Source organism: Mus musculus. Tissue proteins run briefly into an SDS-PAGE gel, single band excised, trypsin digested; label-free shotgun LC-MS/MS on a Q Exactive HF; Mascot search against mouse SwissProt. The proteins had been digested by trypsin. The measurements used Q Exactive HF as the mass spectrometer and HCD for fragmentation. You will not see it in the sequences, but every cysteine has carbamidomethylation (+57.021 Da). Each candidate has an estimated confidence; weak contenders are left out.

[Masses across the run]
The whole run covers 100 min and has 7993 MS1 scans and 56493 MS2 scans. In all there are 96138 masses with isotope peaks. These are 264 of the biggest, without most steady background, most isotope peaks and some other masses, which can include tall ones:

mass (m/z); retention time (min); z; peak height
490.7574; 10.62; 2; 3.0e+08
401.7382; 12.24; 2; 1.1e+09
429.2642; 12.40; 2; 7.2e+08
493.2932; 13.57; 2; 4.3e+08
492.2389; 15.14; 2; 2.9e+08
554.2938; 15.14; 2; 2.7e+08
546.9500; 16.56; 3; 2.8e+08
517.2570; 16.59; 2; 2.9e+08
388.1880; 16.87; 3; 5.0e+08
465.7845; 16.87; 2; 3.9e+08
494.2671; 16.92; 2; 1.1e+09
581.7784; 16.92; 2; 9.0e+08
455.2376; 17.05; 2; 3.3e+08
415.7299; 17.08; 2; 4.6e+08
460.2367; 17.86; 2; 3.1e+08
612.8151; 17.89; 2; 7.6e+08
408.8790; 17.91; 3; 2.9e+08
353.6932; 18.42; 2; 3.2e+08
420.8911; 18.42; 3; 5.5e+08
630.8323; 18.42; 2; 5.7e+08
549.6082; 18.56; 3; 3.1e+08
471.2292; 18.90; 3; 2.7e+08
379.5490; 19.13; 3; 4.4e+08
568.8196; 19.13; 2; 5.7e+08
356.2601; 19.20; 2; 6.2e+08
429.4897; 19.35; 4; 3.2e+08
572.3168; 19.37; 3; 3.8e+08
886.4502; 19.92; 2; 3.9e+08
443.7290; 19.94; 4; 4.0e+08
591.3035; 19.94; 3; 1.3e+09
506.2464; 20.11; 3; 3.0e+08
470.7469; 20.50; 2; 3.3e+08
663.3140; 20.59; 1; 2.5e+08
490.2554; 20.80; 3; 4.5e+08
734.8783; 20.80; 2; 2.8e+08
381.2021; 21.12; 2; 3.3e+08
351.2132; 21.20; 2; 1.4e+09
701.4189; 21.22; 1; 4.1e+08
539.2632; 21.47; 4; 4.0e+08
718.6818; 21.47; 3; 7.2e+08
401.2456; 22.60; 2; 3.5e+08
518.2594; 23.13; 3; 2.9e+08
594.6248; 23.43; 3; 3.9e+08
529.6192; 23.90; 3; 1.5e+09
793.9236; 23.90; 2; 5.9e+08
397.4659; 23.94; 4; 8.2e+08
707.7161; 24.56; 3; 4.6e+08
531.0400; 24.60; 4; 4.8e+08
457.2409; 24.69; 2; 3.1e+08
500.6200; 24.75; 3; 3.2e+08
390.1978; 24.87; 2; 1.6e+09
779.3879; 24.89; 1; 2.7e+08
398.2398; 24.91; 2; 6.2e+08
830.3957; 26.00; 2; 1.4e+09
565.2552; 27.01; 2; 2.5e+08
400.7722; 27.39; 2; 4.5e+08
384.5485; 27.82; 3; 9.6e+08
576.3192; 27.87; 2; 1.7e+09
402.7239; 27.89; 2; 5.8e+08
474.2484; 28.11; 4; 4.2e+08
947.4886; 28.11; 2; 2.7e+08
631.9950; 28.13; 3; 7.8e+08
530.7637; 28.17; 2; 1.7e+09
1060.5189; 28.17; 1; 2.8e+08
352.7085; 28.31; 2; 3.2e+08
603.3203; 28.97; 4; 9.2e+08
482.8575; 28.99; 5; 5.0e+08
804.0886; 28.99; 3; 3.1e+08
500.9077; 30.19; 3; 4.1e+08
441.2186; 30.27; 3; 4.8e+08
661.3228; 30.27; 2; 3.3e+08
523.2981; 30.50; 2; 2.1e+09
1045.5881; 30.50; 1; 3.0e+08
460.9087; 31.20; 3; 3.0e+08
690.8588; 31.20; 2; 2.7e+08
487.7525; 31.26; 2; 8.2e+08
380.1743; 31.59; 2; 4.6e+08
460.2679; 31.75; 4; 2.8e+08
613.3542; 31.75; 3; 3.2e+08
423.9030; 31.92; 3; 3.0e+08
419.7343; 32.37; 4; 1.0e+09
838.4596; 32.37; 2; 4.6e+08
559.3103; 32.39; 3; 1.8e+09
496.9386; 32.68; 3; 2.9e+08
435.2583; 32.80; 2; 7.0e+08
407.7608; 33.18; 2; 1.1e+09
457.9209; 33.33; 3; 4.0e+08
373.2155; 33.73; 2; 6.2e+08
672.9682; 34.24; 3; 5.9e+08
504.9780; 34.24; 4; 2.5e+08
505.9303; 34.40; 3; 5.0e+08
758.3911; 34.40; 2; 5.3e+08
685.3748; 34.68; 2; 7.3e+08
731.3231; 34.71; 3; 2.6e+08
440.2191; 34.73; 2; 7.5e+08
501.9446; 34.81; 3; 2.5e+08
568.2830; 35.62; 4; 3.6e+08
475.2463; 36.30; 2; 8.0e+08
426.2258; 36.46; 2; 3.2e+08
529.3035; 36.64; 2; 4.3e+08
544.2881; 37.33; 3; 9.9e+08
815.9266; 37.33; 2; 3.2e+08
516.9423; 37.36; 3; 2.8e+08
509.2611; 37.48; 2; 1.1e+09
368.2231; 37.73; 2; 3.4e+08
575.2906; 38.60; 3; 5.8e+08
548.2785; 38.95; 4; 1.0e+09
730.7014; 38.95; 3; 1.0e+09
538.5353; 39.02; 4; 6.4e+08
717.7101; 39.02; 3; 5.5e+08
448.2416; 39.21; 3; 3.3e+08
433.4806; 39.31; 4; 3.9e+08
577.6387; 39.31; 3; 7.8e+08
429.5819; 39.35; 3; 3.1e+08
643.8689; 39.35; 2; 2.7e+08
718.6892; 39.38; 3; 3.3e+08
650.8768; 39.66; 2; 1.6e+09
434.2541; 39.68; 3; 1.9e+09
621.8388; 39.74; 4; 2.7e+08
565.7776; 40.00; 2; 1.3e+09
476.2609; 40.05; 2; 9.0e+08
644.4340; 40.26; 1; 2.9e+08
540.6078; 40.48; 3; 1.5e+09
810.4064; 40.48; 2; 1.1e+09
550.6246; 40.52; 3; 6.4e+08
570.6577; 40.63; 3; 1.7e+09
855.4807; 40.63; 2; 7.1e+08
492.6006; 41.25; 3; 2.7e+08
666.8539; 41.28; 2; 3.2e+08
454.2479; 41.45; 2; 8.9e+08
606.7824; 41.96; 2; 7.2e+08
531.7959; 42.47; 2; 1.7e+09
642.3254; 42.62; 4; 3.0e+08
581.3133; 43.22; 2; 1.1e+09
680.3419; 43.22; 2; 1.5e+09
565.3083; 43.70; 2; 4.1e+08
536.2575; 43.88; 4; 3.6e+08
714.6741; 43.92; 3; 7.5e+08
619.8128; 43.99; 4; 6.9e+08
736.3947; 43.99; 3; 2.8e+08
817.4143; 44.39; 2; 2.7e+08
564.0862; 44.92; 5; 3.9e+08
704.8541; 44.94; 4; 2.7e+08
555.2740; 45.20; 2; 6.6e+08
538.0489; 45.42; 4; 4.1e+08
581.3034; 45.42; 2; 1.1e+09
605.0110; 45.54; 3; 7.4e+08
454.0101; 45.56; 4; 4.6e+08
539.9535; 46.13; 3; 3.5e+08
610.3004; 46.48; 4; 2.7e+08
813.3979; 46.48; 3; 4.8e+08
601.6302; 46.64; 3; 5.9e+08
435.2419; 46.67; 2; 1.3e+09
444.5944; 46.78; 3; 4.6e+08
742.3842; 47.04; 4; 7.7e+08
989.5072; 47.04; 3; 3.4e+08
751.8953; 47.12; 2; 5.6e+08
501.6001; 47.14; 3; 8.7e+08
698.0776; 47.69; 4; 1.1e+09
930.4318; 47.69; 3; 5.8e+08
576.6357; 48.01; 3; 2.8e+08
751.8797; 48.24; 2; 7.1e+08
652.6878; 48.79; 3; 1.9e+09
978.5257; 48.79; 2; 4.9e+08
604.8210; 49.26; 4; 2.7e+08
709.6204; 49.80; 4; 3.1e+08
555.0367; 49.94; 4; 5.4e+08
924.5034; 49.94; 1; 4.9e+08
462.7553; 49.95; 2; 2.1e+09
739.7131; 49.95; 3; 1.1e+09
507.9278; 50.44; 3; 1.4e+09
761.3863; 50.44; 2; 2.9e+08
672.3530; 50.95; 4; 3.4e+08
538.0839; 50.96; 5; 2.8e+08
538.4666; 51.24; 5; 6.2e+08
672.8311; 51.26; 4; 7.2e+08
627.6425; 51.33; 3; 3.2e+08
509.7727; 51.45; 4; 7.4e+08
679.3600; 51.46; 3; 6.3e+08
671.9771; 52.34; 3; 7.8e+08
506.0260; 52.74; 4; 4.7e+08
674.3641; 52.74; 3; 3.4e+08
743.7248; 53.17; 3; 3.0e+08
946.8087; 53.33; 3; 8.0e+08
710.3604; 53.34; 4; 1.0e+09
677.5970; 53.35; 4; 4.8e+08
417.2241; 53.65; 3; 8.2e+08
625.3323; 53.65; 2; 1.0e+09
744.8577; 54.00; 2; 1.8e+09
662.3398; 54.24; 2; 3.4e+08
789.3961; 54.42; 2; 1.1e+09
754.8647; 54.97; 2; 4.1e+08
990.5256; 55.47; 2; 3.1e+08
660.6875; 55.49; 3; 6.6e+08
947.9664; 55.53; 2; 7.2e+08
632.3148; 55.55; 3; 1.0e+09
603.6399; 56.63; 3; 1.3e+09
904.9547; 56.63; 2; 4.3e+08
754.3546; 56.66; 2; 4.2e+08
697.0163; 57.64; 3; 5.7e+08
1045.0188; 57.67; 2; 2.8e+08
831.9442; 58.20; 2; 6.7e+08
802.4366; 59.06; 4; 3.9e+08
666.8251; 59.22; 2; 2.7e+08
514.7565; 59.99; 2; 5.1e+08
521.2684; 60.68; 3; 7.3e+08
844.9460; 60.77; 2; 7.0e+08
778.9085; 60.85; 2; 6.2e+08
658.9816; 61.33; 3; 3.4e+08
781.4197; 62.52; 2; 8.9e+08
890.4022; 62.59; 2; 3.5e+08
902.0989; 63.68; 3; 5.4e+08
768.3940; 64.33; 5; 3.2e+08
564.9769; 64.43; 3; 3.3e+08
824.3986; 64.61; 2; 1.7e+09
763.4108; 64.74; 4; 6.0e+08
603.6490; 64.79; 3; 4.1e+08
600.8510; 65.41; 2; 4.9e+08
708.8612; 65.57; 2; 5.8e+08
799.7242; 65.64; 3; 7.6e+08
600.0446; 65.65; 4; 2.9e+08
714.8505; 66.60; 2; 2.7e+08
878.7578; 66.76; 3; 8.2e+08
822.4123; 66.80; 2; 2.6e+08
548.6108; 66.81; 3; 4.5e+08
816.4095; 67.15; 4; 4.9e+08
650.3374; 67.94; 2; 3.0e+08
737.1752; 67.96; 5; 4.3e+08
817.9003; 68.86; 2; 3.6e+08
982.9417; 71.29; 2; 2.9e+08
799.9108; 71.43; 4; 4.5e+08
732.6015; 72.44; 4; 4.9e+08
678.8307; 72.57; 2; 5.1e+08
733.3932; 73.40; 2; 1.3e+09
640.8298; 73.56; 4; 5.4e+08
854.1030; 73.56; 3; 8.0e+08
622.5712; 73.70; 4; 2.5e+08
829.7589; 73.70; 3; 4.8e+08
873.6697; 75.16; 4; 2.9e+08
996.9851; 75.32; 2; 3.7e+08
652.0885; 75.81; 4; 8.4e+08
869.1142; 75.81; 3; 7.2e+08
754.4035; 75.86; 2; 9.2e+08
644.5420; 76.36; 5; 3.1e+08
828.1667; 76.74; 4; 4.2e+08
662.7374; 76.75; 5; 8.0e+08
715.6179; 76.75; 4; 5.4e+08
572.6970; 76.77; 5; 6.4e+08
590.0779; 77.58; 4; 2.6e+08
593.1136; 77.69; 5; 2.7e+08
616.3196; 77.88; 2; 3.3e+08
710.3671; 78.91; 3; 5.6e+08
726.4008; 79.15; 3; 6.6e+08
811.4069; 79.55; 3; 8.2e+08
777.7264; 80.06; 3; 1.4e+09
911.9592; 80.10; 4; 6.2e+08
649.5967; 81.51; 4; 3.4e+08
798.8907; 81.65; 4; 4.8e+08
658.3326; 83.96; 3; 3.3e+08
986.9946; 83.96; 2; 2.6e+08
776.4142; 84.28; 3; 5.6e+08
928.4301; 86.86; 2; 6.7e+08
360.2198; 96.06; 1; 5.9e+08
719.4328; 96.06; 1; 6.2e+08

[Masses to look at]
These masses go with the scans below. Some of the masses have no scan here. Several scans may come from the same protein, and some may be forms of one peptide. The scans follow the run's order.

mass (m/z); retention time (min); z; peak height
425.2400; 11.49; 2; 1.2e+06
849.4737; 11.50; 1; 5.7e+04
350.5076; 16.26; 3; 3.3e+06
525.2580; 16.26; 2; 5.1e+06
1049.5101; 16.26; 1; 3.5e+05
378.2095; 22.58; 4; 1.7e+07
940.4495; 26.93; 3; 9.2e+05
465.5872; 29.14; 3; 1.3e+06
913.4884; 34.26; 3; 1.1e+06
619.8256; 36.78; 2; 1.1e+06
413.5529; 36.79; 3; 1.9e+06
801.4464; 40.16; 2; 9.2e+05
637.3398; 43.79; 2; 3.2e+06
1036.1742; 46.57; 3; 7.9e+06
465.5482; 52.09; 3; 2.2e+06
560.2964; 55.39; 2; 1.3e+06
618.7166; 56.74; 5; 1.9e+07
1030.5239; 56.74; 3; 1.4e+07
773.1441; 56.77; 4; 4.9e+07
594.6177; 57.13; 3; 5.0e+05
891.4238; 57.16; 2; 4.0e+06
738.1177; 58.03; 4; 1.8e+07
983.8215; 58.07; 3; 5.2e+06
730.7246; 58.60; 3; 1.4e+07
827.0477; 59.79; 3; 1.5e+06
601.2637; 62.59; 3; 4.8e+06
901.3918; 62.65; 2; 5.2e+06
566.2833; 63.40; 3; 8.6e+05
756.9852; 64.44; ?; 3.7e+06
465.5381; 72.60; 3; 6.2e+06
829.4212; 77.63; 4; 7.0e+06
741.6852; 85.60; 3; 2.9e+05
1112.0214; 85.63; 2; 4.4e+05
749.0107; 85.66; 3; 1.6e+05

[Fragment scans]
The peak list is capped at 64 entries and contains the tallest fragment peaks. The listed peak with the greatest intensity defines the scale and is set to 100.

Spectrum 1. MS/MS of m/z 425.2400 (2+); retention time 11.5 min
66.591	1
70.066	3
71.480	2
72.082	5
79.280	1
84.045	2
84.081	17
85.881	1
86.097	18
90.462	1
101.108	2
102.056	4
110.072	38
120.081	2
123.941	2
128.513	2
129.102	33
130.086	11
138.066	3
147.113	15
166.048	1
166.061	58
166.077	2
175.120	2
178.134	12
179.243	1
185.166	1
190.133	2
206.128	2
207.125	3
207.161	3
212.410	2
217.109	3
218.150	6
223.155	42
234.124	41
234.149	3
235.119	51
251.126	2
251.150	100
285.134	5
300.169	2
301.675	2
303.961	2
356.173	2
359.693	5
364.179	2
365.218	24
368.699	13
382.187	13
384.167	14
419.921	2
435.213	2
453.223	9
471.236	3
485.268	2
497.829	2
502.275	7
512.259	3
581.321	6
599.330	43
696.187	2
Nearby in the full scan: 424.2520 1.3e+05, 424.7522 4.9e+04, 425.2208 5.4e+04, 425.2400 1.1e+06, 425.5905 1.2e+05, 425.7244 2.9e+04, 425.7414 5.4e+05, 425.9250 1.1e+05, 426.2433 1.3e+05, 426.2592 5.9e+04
Fragment ions:
147.113: y1
218.150: y2
365.218: y3
502.275: y4
599.330: y5
300.169: y5(2+)
368.699: y6(2+)
251.150: b2
129.102: y1-H2O
130.086: y1-NH3
223.155: a2
207.125: internal HP-CO
235.119: internal HP
285.134: internal HF
356.173: internal HFA
382.187: internal PHF
453.223: internal PHFA
70.066: imm. P
84.081: imm. K-NH3
86.097: imm. L/I
101.108: imm. K
110.072: imm. H
120.081: imm. F
Peptide matches:
- LHPHFAK [99%]
Protein: Hexokinase-2 (Hk2, O08528)

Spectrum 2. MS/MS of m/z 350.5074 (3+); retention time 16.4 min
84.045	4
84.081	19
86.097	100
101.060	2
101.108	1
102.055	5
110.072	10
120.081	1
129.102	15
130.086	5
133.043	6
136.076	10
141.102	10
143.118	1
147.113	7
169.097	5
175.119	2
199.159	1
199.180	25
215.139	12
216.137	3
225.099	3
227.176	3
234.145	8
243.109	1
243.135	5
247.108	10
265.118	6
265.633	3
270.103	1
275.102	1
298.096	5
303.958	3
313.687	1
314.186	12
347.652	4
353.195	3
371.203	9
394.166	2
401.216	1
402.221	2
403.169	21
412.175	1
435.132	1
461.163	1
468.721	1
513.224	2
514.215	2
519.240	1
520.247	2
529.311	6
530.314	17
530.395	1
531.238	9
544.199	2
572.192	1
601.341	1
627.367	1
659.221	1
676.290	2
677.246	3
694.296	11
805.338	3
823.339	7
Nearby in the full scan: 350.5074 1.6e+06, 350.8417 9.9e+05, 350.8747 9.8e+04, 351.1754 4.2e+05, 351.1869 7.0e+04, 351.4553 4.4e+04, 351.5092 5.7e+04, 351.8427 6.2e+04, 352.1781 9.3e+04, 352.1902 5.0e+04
Fragment ions:
147.113: y1
234.145: y2
371.203: y3
531.238: y4
694.296: y5
347.652: y5(2+)
823.339: y6
412.175: y6(2+)
468.721: y7(2+)
227.176: b2
129.102: y1-H2O
130.086: y1-NH3
216.137: y2-H2O
353.195: y3-H2O
513.224: y4-H2O
514.215: y4-NH3
676.290: y5-H2O
805.338: y6-H2O
403.169: y6-H2O(2+)
199.180: a2
215.139: internal IE-CO
225.099: internal HS
243.135: internal IE
270.103: internal CH-CO
298.096: internal CH
461.163: internal YCH
84.045: imm. E-H2O
84.081: imm. K-NH3
86.097: imm. L/I
101.108: imm. K
102.055: imm. E
110.072: imm. H
133.043: imm. C(cam)
136.076: imm. Y
Peptide matches:
- LIEYCHSK [99%]
Protein: Aldo-keto reductase family 1 member B1 (Akr1b1, P45376)

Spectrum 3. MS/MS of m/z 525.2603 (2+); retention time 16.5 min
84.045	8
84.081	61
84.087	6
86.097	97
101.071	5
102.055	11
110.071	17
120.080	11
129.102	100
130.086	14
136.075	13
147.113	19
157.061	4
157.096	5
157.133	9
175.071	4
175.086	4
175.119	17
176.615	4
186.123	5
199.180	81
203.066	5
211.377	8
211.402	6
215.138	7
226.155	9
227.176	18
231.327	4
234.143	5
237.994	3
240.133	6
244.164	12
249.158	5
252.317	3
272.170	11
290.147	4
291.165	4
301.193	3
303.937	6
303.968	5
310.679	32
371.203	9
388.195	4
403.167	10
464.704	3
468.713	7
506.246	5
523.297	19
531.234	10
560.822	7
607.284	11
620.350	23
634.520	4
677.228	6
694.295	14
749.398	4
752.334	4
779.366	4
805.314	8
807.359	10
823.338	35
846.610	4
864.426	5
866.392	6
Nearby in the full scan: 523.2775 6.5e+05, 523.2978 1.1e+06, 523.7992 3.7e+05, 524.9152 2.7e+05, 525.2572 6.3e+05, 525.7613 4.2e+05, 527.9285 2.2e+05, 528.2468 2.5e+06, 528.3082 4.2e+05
The same neutral mass as scan 2, in a different charge state and at about the same time. Recurring here: scan 2's b2, y1, y2, y3, y4, y5, y6 and y7(2+).
Fragment ions:
147.113: y1
234.143: y2
371.203: y3
531.234: y4
694.295: y5
823.338: y6
468.713: y7(2+)
227.176: b2
129.102: y1-H2O
130.086: y1-NH3
403.167: y6-H2O(2+)
199.180: a2
84.045: imm. E-H2O
84.081: imm. K-NH3
86.097: imm. L/I
102.055: imm. E
110.071: imm. H
136.075: imm. Y
Peptide matches:
- LIEYCHSK [99%]
Protein: Aldo-keto reductase family 1 member B1 (Akr1b1, P45376)

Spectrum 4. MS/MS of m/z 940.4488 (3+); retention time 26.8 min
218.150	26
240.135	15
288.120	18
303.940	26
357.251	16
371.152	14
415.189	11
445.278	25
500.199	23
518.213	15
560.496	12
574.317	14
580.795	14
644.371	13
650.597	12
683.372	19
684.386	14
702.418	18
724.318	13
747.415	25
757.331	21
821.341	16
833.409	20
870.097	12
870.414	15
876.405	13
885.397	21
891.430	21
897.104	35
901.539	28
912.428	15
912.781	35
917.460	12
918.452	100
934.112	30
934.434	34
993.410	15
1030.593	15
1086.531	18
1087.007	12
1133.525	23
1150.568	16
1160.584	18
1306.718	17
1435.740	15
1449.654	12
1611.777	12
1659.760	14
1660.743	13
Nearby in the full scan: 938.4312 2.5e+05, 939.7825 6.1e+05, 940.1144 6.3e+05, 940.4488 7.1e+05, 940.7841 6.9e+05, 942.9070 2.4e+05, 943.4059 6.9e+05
Fragment ions: no assignments
Peptide matches: unidentified

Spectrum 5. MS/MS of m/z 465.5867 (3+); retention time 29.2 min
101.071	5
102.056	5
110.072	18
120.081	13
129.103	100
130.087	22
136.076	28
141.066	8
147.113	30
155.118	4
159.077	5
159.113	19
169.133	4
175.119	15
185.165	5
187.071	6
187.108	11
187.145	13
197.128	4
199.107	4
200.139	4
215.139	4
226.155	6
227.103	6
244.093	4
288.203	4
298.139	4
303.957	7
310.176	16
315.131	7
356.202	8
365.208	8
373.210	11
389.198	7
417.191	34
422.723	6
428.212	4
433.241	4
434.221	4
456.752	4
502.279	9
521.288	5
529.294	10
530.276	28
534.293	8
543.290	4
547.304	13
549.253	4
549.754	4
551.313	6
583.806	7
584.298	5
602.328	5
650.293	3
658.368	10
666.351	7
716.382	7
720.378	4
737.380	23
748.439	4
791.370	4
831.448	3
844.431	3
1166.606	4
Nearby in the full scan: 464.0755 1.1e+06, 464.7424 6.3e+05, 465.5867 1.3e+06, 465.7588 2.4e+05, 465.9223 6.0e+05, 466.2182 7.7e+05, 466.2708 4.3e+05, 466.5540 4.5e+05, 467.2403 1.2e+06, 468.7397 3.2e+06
Fragment ions:
147.113: y1
310.176: y2
551.313: y4
666.351: y5
737.380: y6
433.241: y7(2+)
417.191: b3
530.276: b4
658.368: b5
365.208: b6(2+)
844.431: b7
422.723: b7(2+)
543.290: b9(2+)
129.103: y1-H2O
130.087: y1-NH3
534.293: y4-NH3
356.202: b6-H2O(2+)
389.198: a3
502.279: a4
315.131: internal ADQ
428.212: internal ADQL
101.071: imm. Q
102.056: imm. E
136.076: imm. Y
Peptide matches:
- RMELKADQLYK [99%]
Protein: Pyruvate dehydrogenase E1 component subunit alpha, somatic form, mitochondrial (Pdha1, P35486) (or a close relative)

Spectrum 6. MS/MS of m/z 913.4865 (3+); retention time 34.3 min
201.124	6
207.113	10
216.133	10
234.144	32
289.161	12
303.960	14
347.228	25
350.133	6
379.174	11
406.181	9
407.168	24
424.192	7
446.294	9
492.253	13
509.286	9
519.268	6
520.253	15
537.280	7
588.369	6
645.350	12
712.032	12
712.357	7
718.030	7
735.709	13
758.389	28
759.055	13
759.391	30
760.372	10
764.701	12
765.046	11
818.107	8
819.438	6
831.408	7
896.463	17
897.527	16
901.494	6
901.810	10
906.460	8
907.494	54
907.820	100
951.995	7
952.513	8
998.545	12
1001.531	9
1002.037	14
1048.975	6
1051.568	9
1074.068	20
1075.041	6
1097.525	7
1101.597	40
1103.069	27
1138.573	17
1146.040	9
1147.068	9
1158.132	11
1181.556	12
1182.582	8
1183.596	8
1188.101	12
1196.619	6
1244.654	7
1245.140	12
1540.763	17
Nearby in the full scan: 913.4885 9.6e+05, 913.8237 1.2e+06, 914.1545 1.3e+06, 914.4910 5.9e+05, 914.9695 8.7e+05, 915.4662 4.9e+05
Fragment ions:
234.144: y2
347.228: y3
446.294: y4
588.369: y6
951.995: y18(2+)
1001.531: y19(2+)
1101.597: y21(2+)
1158.132: y22(2+)
818.107: y23(3+)
424.192: b4
537.280: b5
907.494: b9
1147.068: b22(2+)
1196.619: b23(2+)
216.133: y2-H2O
406.181: b4-H2O
407.168: b4-NH3
519.268: b5-H2O
520.253: b5-NH3
819.438: b8-NH3
1138.573: b22-NH3(2+)
1188.101: b23-NH3(2+)
1244.654: b24-NH3(2+)
907.820: parent-NH3(3+)
201.124: internal TV
1002.037: y19(2+) M+1
Peptide matches:
- QGTHITVVAHSRPVGHCLEAAAVLSK [90%]
Protein: Pyruvate dehydrogenase E1 component subunit beta, mitochondrial (Pdhb, Q9D051)

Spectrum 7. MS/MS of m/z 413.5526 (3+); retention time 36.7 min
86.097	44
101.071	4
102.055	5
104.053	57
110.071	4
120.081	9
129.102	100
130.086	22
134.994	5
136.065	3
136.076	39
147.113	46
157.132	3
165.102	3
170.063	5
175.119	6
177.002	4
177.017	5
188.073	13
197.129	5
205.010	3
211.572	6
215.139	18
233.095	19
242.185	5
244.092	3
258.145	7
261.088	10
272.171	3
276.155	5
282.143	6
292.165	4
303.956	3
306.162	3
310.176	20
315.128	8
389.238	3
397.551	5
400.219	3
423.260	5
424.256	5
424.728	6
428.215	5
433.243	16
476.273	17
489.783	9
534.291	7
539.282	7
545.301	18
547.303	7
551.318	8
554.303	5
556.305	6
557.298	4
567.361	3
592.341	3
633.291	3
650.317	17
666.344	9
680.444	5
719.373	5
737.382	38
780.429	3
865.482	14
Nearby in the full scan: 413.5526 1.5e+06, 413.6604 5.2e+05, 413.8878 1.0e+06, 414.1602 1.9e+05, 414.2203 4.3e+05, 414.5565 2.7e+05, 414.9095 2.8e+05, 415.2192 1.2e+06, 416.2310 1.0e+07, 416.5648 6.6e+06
Relative to scan 5, this peptide measures about 156.10 Da lighter. The peaks in common include that scan's y1, y2, y4, y5, y6 and y7(2+). Shifted by that mass: scan 5's b3 to 261.088 (b2 here).
Fragment ions:
147.113: y1
310.176: y2
423.260: y3
551.318: y4
666.344: y5
737.382: y6
865.482: y7
433.243: y7(2+)
489.783: y8(2+)
554.303: y9(2+)
261.088: b2
129.102: y1-H2O
130.086: y1-NH3
292.165: y2-H2O
534.291: y4-NH3
719.373: y6-H2O
424.728: y7-NH3(2+)
545.301: y9-H2O(2+)
233.095: a2
242.185: internal LK
244.092: internal DQ
315.128: internal ADQ
428.215: internal ADQL
86.097: imm. L/I
101.071: imm. Q
102.055: imm. E
104.053: imm. M
136.076: imm. Y
Peptide matches:
- MELKADQLYK [99%]
Protein: Pyruvate dehydrogenase E1 component subunit alpha, somatic form, mitochondrial (Pdha1, P35486) (or a close relative)

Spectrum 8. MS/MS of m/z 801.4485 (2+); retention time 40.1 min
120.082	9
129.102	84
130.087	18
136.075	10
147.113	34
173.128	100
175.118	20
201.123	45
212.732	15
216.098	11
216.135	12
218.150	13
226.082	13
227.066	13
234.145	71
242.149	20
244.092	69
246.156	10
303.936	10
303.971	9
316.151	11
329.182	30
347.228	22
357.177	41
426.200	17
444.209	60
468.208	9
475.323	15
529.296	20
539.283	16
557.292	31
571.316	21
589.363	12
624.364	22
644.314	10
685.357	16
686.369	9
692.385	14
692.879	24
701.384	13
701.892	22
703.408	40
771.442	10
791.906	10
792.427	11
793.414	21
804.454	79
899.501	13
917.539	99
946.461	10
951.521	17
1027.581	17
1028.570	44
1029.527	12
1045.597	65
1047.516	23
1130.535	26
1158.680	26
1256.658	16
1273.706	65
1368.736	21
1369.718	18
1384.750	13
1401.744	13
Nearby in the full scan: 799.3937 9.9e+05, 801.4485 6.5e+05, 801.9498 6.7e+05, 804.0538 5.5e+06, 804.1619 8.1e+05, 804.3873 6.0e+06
Fragment ions:
147.113: y1
234.145: y2
347.228: y3
475.323: y4
589.363: y5
703.408: y6
804.454: y7
917.539: y8
1045.597: y9
1158.680: y10
1273.706: y11
701.384: y12(2+)
201.123: b2
329.182: b3
444.209: b4
557.292: b5
685.357: b6
1368.736: b12
129.102: y1-H2O
130.087: y1-NH3
216.135: y2-H2O
1027.581: y9-H2O
1028.570: y9-NH3
1384.750: y12-NH3
692.385: y12-H2O(2+)
692.879: y12-NH3(2+)
426.200: b4-H2O
539.283: b5-H2O
173.128: a2
529.296: a5
216.098: internal TN
242.149: internal LQ
244.092: internal QD
357.177: internal LQD
701.892: y12(2+) M+1
Peptide matches:
- SLQDLQLTNNKISK [99%]
Protein: Lumican (Lum, P51885)

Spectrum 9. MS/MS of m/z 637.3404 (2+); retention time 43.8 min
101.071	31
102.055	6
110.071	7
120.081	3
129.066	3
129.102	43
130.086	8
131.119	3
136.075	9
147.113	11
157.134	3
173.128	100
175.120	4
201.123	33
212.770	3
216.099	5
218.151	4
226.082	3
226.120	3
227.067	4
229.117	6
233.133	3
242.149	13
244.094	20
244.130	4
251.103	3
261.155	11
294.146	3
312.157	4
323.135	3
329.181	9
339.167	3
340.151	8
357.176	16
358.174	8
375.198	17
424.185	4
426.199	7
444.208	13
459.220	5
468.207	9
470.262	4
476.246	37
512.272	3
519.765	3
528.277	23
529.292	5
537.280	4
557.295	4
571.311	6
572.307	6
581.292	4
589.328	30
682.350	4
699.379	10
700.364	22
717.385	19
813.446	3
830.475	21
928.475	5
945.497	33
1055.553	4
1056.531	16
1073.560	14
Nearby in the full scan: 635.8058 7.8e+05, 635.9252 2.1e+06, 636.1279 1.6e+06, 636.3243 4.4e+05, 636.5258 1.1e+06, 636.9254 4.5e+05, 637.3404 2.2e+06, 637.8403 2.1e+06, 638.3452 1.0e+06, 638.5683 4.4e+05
Relative to scan 8, the neutral mass is about 328.22 Da lighter. Shared peaks include that scan's b2, b3, b4, b5 and y1. Shifted by that mass: that scan's y5 to 261.155 (y2 here), y6 to 375.198 (y3 here), y7 to 476.246 (y4 here), y8 to 589.328 (y5 here), y9 to 717.385 (y6 here).
Fragment ions:
147.113: y1
261.155: y2
375.198: y3
476.246: y4
589.328: y5
717.385: y6
830.475: y7
945.497: y8
1073.560: y9
537.280: y9(2+)
201.123: b2
329.181: b3
444.208: b4
557.295: b5
129.102: y1-H2O
130.086: y1-NH3
244.130: y2-NH3
358.174: y3-NH3
459.220: y4-NH3
572.307: y5-NH3
699.379: y6-H2O
700.364: y6-NH3
813.446: y7-NH3
928.475: y8-NH3
1055.553: y9-H2O
1056.531: y9-NH3
528.277: y9-H2O(2+)
312.157: b3-NH3
426.199: b4-H2O
173.128: a2
216.099: internal TN
229.117: internal DL
242.149: internal LQ
244.094: internal QD
357.176: internal LQD
470.262: internal LQDL
101.071: imm. Q
Peptide matches:
- SLQDLQLTNNK [99%]
Protein: Lumican (Lum, P51885)

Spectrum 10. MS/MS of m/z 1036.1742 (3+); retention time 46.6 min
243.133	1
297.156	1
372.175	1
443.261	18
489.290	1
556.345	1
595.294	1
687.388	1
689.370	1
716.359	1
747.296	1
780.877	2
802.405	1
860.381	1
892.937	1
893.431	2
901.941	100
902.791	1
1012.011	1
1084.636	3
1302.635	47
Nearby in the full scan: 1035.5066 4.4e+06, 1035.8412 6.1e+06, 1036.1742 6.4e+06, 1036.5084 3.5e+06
Fragment ions: no assignments
Peptide matches: no reliable match

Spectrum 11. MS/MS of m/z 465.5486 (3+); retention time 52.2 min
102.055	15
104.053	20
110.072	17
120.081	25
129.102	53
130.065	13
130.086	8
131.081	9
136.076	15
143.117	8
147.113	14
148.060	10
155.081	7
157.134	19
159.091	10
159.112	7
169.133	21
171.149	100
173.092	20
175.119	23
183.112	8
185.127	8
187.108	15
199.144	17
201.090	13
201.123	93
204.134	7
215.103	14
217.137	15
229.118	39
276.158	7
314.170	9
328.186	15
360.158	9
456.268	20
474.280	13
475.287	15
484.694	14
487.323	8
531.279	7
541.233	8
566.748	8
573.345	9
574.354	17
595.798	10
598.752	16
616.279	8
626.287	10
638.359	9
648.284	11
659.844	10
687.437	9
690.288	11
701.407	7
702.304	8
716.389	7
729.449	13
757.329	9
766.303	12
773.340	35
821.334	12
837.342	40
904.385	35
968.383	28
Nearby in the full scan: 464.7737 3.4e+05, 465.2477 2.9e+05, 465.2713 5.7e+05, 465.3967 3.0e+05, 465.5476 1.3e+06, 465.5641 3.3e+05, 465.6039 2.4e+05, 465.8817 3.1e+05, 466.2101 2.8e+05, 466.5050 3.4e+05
Fragment ions: no assignments
Peptide matches: unassigned

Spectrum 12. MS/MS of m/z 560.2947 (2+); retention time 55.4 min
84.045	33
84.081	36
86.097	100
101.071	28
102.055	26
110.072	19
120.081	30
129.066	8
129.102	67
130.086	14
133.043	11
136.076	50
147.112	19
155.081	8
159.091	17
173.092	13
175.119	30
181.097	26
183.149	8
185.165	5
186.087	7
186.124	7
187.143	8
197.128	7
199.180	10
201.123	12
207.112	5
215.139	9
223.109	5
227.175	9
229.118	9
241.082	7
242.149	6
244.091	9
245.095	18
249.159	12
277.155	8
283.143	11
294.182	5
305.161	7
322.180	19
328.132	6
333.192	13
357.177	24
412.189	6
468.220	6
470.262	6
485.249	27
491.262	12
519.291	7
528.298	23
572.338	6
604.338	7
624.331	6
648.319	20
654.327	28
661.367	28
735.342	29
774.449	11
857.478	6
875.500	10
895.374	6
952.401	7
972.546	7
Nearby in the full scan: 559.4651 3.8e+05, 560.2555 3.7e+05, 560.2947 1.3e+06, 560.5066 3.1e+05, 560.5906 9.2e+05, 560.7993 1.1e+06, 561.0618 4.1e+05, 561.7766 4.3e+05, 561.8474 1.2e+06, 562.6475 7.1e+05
Fragment ions:
147.112: y1
333.192: y2
491.262: y4
604.338: y5
661.367: y6
774.449: y7
875.500: y8
972.546: y9
245.095: b2
129.102: y1-H2O
130.086: y1-NH3
322.180: y6-H2O(2+)
857.478: y8-H2O
181.097: b2-CH4SO
328.132: b3-H2O
528.298: parent-CH4SO(2+)
84.081: imm. K-NH3
86.097: imm. L/I
159.091: imm. W
Peptide matches:
- M(ox)PTLGLGTWK [99%]
Protein: Aldo-keto reductase family 1 member B1 (Akr1b1, P45376)

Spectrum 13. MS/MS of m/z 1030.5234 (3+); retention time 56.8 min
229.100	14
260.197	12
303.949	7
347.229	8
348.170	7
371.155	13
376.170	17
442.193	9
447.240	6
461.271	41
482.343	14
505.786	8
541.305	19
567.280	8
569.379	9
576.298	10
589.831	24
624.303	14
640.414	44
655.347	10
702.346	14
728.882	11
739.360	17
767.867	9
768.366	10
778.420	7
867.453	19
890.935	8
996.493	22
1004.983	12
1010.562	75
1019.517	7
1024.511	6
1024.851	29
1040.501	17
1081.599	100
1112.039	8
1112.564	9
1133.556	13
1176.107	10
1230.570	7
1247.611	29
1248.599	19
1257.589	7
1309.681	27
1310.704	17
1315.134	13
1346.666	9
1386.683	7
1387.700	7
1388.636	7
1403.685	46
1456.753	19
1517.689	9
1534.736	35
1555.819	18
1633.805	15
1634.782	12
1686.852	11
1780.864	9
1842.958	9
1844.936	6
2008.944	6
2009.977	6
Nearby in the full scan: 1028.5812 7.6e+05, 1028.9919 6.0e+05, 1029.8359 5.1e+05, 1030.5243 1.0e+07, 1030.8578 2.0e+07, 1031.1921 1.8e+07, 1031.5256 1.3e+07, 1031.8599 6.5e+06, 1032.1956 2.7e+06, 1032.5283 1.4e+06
Fragment ions:
260.197: y2
347.229: y3
461.271: y4
576.298: y5
739.360: y6
867.453: y7
996.493: y8
1133.556: y9
567.280: y9(2+)
1247.611: y10
624.303: y10(2+)
1346.666: y11
1403.685: y12
702.346: y12(2+)
1534.736: y13
767.867: y13(2+)
1633.805: y14
1780.864: y15
890.935: y15(2+)
2008.944: y17
1004.983: y17(2+)
1040.501: y18(2+)
482.343: b4
569.379: b5
640.414: b6
1010.562: b10
505.786: b10(2+)
1081.599: b11
541.305: b11(2+)
589.831: b12(2+)
1309.681: b13
655.347: b13(2+)
1456.753: b14
728.882: b14(2+)
1555.819: b15
778.420: b15(2+)
1686.852: b16
1842.958: b18
1112.039: b21(2+)
1176.107: b22(2+)
1315.134: b24(2+)
1230.570: y10-NH3
1517.689: y13-NH3
1024.511: parent-H2O(3+)
1024.851: parent-NH3(3+)
229.100: internal PM
371.155: internal PSAD
376.170: internal PMF
442.193: internal PSADA
768.366: y13(2+) M+1
Peptide matches:
- RVIISAPSADAPMFVMGVNHEKYDNSLK [99%]
Protein: Glyceraldehyde-3-phosphate dehydrogenase (Gapdh, P16858)

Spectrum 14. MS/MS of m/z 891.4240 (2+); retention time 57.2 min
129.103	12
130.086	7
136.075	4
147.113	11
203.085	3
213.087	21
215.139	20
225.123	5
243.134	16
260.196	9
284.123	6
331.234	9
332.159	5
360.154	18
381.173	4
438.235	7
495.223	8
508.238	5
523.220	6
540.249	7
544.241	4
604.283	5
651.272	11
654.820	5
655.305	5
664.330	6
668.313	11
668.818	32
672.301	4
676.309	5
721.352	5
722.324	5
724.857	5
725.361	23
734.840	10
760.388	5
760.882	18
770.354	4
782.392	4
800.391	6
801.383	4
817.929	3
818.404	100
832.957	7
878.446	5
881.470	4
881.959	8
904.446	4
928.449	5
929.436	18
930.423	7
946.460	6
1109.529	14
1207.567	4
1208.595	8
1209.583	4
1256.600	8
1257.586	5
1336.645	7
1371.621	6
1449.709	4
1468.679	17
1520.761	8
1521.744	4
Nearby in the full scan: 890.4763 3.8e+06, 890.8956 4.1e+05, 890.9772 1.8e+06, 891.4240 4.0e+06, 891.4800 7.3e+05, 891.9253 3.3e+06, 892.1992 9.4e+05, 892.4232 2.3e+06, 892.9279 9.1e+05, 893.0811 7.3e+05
Fragment ions:
147.113: y1
438.235: y3
664.330: y5
721.352: y6
818.404: y7
946.460: y8
1109.529: y9
1256.600: y10
1371.621: y11
1468.679: y12
734.840: y12(2+)
770.354: y13(2+)
243.134: b2
129.103: y1-H2O
130.086: y1-NH3
800.391: y7-H2O
801.383: y7-NH3
928.449: y8-H2O
929.436: y8-NH3
225.123: b2-H2O
508.238: b5-H2O
655.305: b6-H2O
215.139: a2
213.087: internal PD
284.123: internal APD
360.154: internal PDF
523.220: internal PDFY
544.241: internal PGPEY
672.301: internal PGPEYQ
136.075: imm. Y
Peptide matches:
- ELAPDFYQPGPEYQK [99%]
Protein: Junctophilin-2 (Jph2, Q9ET78)

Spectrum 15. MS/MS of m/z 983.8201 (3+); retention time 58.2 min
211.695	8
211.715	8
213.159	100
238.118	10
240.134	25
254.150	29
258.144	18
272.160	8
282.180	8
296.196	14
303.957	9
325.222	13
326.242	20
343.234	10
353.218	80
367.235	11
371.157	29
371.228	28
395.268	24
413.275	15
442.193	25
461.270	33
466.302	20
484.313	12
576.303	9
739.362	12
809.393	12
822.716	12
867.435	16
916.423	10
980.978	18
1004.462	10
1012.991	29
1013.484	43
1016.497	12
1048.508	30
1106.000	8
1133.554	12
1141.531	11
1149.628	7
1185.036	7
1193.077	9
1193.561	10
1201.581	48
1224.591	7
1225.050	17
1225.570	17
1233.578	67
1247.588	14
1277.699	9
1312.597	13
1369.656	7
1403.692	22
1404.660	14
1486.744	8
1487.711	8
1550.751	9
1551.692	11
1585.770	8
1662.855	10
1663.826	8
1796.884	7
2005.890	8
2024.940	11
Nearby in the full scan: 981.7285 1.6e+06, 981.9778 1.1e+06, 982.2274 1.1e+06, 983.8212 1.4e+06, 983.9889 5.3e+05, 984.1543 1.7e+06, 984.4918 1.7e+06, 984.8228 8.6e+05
Compared with scan 13, this peptide measures about 140.11 Da lighter. The peaks in common include scan 13's y4, y5, y6, y9, y10 and y12.
Fragment ions:
461.270: y4
576.303: y5
739.362: y6
1133.554: y9
1247.588: y10
1403.692: y12
1550.751: y13
1796.884: y15
2024.940: y17
1012.991: y17(2+)
1048.508: y18(2+)
1106.000: y19(2+)
1141.531: y20(2+)
1185.036: y21(2+)
1233.578: y22(2+)
1312.597: y24(2+)
213.159: b2
326.242: b3
413.275: b4
484.313: b5
980.978: y17-CH4SO(2+)
1004.462: y17-NH3(2+)
1016.497: y18-CH4SO(2+)
1201.581: y22-CH4SO(2+)
1224.591: y22-H2O(2+)
1225.050: y22-NH3(2+)
395.268: b4-H2O
466.302: b5-H2O
1585.770: b16-H2O
240.134: internal EK-H2O
254.150: internal ISA-H2O
258.144: internal EK
272.160: internal ISA
371.157: internal PSAD
442.193: internal PSADA
Peptide matches:
- VIISAPSADAPMFVM(ox)GVNHEKYDNSLK [85%]
- VIISAPSADAPM(ox)FVMGVNHEKYDNSLK [15%]
The doubt is over which residue is modified.
Protein: Glyceraldehyde-3-phosphate dehydrogenase (Gapdh, P16858)

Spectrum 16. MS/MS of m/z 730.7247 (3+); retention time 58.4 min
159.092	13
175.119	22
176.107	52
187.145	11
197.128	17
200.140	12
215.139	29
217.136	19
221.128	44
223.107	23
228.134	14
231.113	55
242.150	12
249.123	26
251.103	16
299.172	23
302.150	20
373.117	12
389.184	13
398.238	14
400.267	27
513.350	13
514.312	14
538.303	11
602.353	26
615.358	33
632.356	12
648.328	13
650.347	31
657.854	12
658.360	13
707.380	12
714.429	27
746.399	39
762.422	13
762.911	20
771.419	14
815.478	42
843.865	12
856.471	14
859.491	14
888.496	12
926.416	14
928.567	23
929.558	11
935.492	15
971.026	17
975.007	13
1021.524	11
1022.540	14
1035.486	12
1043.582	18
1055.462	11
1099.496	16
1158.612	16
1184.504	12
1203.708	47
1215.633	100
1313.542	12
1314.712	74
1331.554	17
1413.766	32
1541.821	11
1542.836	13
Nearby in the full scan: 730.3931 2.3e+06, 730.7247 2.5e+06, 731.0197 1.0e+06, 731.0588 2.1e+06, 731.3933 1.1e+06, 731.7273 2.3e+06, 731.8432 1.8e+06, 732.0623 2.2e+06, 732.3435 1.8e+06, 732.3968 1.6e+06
Fragment ions:
762.422: y7
1215.633: b11
1314.712: b12
657.854: b12(2+)
1541.821: b14
771.419: b14(2+)
856.471: b16(2+)
1022.540: b19(2+)
231.113: y4-H2O(2+)
197.128: b2-CH4SO
762.911: b14-NH3(2+)
242.150: internal LGA
398.238: internal NLLG
658.360: b12(2+) M+1
1542.836: b14 M+1
Peptide matches:
- IM(ox)SHLGPHLNVVNLLGACTK [35%]
- another sequence or form [65%]
Protein: Platelet-derived growth factor receptor beta (Pdgfrb, P05622), if the peptide is right

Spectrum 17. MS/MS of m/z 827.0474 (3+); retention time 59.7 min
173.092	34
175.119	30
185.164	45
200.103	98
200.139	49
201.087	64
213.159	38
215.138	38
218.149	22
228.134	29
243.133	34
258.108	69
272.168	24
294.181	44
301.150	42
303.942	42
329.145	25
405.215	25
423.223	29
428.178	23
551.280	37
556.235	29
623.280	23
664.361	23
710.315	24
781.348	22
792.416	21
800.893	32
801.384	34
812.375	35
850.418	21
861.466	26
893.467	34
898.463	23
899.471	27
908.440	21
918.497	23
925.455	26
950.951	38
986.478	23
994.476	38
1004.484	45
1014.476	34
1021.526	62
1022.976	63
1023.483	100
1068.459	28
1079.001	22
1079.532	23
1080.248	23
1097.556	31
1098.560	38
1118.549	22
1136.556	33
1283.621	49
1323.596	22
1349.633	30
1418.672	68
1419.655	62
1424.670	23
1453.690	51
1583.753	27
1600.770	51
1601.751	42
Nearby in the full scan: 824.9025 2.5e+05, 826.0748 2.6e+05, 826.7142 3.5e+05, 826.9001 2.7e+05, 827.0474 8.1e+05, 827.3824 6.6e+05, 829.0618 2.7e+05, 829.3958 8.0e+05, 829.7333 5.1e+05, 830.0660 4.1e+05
Fragment ions: no assignments
Peptide matches: unidentified

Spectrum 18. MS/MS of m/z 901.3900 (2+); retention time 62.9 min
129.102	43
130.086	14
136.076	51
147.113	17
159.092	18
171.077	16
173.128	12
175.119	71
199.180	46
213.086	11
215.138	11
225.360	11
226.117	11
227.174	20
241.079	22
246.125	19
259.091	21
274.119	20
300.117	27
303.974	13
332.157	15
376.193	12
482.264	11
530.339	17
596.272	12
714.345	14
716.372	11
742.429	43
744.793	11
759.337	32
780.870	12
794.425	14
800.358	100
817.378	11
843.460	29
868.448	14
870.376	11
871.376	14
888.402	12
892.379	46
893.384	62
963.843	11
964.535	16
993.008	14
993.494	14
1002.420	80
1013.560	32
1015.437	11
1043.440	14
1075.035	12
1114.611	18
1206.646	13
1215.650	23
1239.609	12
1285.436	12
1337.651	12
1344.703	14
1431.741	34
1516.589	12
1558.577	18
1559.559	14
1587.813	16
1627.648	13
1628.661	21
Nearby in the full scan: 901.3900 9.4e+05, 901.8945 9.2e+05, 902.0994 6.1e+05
Fragment ions:
175.119: y1
376.193: y3
596.272: y5
759.337: y6
1002.420: y8
744.793: y11(2+)
227.174: b2
800.358: b6
1043.440: b8
1627.648: b13
870.376: y7-H2O
1558.577: y12-NH3
199.180: a2
892.379: parent-H2O(2+)
246.125: internal SW-CO
274.119: internal SW
136.076: imm. Y
159.092: imm. W
1628.661: b13 M+1
Peptide matches:
- LISWYDNEYGYSNR, carrying a sodium ion in place of a proton (+21.982 Da) at an undetermined site [90%]
Protein: Glyceraldehyde-3-phosphate dehydrogenase (Gapdh, P16858)

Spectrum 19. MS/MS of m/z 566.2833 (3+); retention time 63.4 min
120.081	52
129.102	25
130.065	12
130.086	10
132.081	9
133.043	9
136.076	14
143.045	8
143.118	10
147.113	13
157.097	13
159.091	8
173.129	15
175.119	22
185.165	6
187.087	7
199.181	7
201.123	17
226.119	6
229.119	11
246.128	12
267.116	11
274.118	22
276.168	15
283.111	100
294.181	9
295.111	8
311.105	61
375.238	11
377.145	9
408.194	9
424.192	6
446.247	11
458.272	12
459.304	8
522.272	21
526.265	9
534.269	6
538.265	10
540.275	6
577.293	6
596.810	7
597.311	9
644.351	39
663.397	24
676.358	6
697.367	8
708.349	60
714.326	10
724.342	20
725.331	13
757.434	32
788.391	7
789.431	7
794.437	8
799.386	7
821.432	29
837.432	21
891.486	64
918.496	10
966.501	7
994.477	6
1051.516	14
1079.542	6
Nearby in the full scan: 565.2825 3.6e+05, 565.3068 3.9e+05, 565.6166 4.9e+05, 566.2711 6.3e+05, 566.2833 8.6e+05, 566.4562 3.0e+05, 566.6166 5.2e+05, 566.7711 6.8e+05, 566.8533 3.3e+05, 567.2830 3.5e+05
Fragment ions:
175.119: y1
459.304: y4
663.397: y6
794.437: y7
891.486: y8
446.247: y8(2+)
1051.516: y9
526.265: y9(2+)
714.326: y12(2+)
799.386: y14(2+)
157.097: b2
129.102: a2
377.145: internal NDF
120.081: imm. F
133.043: imm. C(cam)
Peptide matches:
- VGINDFCPMGFGVKR [99%]
Protein: Biglycan (Bgn, P28653)

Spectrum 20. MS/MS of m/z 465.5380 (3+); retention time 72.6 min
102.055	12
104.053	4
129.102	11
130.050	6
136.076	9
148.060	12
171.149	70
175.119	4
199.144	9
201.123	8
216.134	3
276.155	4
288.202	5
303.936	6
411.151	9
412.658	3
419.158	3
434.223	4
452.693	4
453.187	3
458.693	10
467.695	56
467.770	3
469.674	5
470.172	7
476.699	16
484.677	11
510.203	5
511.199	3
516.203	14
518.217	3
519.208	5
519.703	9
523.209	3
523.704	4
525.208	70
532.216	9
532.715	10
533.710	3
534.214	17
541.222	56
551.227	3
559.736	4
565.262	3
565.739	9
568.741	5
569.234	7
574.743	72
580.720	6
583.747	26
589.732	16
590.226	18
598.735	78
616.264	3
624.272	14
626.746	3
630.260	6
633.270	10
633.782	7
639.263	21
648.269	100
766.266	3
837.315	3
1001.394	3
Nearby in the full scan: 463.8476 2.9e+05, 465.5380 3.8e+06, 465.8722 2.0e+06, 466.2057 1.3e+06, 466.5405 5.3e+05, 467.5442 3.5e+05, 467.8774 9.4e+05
Fragment ions: no assignments
Peptide matches: no confident match

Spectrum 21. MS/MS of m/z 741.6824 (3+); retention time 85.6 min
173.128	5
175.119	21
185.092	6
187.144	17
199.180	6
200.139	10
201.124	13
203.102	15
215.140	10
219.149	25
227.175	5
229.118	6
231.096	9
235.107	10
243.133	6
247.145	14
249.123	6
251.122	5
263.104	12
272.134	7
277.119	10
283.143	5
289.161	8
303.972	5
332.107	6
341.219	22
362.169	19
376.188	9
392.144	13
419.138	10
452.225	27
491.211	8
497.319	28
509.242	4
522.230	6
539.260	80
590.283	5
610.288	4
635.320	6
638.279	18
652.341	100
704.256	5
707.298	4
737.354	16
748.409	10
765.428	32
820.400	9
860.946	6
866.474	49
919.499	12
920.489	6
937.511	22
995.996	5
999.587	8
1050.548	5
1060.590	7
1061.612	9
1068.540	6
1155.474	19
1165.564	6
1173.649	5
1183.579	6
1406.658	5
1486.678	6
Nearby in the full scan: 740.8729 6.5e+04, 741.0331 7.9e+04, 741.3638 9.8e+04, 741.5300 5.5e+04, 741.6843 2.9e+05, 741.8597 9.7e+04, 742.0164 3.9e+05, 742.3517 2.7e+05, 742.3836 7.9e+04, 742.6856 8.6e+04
Fragment ions:
175.119: y1
289.161: y2
452.225: y3
539.260: y4
652.341: y5
765.428: y6
866.474: y7
937.511: y8
1068.540: y9
1183.579: y10
1486.678: y13
247.145: b2
362.169: b3
509.242: b4
638.279: b5
737.354: b6
1155.474: b10
272.134: y2-NH3
522.230: y4-NH3
635.320: y5-NH3
748.409: y6-NH3
919.499: y8-H2O
920.489: y8-NH3
1050.548: y9-H2O
1165.564: y10-H2O
219.149: a2
610.288: a5
173.128: internal LS-CO
187.144: internal TL-CO
199.180: internal LL-CO
201.124: internal LS
215.140: internal TL
227.175: internal LL
229.118: internal EV
235.107: internal FD-CO
249.123: internal FE-CO
263.104: internal FD
277.119: internal FE
332.107: internal SED
376.188: internal FEV
392.144: internal DFE
419.138: internal SSED
491.211: internal DFEV
Peptide matches:
- VFDFEVSSEDMATLLSYNR [99%]
Protein: Aldo-keto reductase family 1 member B1 (Akr1b1, P45376)

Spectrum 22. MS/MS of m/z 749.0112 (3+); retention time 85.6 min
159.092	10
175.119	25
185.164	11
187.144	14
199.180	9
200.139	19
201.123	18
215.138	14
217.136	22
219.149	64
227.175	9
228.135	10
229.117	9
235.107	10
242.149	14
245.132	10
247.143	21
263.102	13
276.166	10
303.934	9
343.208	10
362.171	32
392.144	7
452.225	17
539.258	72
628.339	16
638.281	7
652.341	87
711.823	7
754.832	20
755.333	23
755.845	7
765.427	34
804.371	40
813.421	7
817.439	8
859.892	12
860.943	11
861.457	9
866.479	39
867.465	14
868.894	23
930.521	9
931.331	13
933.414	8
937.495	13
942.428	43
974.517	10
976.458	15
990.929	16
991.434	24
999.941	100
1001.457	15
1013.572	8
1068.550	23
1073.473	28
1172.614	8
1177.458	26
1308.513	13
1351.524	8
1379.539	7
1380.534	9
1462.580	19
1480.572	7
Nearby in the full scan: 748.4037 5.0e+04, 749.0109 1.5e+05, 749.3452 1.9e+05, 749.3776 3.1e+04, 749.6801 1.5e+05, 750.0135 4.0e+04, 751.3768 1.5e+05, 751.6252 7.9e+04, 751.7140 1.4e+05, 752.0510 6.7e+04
Relative to scan 21, this peptide measures about 21.99 Da heavier. The peaks in common include that scan's y1, y3, y4, y5, y6, y7, y8 and y9. Shifted by that mass: that scan's b10 to 1177.458.
Fragment ions:
175.119: y1
452.225: y3
539.258: y4
652.341: y5
765.427: y6
866.479: y7
937.495: y8
1068.550: y9
754.832: y13(2+)
804.371: y14(2+)
868.894: y15(2+)
942.428: y16(2+)
999.941: y17(2+)
1073.473: y18(2+)
247.143: b2
362.171: b3
638.281: b5
1177.458: b10
1308.513: b11
1379.539: b12
1480.572: b13
859.892: y15-H2O(2+)
933.414: y16-H2O(2+)
990.929: y17-H2O(2+)
991.434: y17-NH3(2+)
1462.580: b13-H2O
219.149: a2
187.144: internal TL-CO
199.180: internal LL-CO
201.123: internal LS
215.138: internal TL
227.175: internal LL
229.117: internal EV
235.107: internal FD-CO
263.102: internal FD
392.144: internal DFE
755.333: y13(2+) M+1
1380.534: b12 M+1
Peptide matches:
- VFDFEVSSEDMATLLSYNR and a sodium ion in place of a proton (+21.982 Da), position not fixed by the fragments [90%]
Protein: Aldo-keto reductase family 1 member B1 (Akr1b1, P45376)

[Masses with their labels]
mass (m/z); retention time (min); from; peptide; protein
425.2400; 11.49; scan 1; LHPHFAK; Hk2
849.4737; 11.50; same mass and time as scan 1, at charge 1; LHPHFAK; Hk2
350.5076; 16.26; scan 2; LIEYCHSK; Akr1b1
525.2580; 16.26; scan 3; LIEYCHSK; Akr1b1
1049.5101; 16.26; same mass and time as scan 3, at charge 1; LIEYCHSK; Akr1b1
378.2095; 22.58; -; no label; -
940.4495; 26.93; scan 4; no label; -
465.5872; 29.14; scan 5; RMELKADQLYK; Pdha1 (or a close relative)
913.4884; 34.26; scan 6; QGTHITVVAHSRPVGHCLEAAAVLSK; Pdhb
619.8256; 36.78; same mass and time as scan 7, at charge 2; MELKADQLYK; Pdha1 (or a close relative)
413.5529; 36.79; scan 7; MELKADQLYK; Pdha1 (or a close relative)
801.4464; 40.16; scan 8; SLQDLQLTNNKISK; Lum
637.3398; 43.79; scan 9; SLQDLQLTNNK; Lum
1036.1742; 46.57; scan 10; no label; -
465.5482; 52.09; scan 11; no label; -
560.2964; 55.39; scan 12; M(ox)PTLGLGTWK; Akr1b1
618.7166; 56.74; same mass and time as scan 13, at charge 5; RVIISAPSADAPMFVMGVNHEKYDNSLK; Gapdh
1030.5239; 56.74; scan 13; RVIISAPSADAPMFVMGVNHEKYDNSLK; Gapdh
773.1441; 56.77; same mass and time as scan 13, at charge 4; RVIISAPSADAPMFVMGVNHEKYDNSLK; Gapdh
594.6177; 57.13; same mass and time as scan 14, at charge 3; ELAPDFYQPGPEYQK; Jph2
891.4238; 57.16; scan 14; ELAPDFYQPGPEYQK; Jph2
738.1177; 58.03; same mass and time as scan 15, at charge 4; VIISAPSADAPMFVM(ox)GVNHEKYDNSLK (site uncertain); Gapdh
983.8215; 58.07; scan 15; VIISAPSADAPMFVM(ox)GVNHEKYDNSLK (site uncertain); Gapdh
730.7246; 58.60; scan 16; IM(ox)SHLGPHLNVVNLLGACTK (only a guess); Pdgfrb, if the peptide is right
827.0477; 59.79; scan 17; no label; -
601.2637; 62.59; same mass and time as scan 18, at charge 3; LISWYDNEYGYSNR with a sodium ion in place of a proton (+21.982 Da) (unlocalised); Gapdh
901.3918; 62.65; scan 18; LISWYDNEYGYSNR and a sodium ion in place of a proton (+21.982 Da), position not fixed by the fragments; Gapdh
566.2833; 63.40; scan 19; VGINDFCPMGFGVKR; Bgn
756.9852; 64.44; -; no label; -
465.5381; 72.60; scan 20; no label; -
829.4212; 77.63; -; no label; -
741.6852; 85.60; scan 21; VFDFEVSSEDMATLLSYNR; Akr1b1
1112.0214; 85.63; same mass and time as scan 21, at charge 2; VFDFEVSSEDMATLLSYNR; Akr1b1
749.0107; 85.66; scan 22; VFDFEVSSEDMATLLSYNR with a sodium ion in place of a proton (+21.982 Da); the site is not settled; Akr1b1

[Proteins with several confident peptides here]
- Scans 2, 3, 12, 21 and 22: 3 peptides of Aldo-keto reductase family 1 member B1 (Akr1b1, P45376). These scans cover residues 13-22, 196-203 and 276-294 of its 316 residues.
- Scans 5 and 7: 2 peptides of Pyruvate dehydrogenase E1 component subunit alpha, somatic form, mitochondrial (Pdha1, P35486). These scans cover residues 73-83 of its 390 residues. Each could also come from a close relative.
- Scans 8 and 9: 2 peptides of Lumican (Lum, P51885). These scans cover residues 138-151 of its 338 residues.
- Scans 13, 15 and 18: 3 peptides of Glyceraldehyde-3-phosphate dehydrogenase (Gapdh, P16858). These scans cover residues 116-143 and 308-321 of its 333 residues.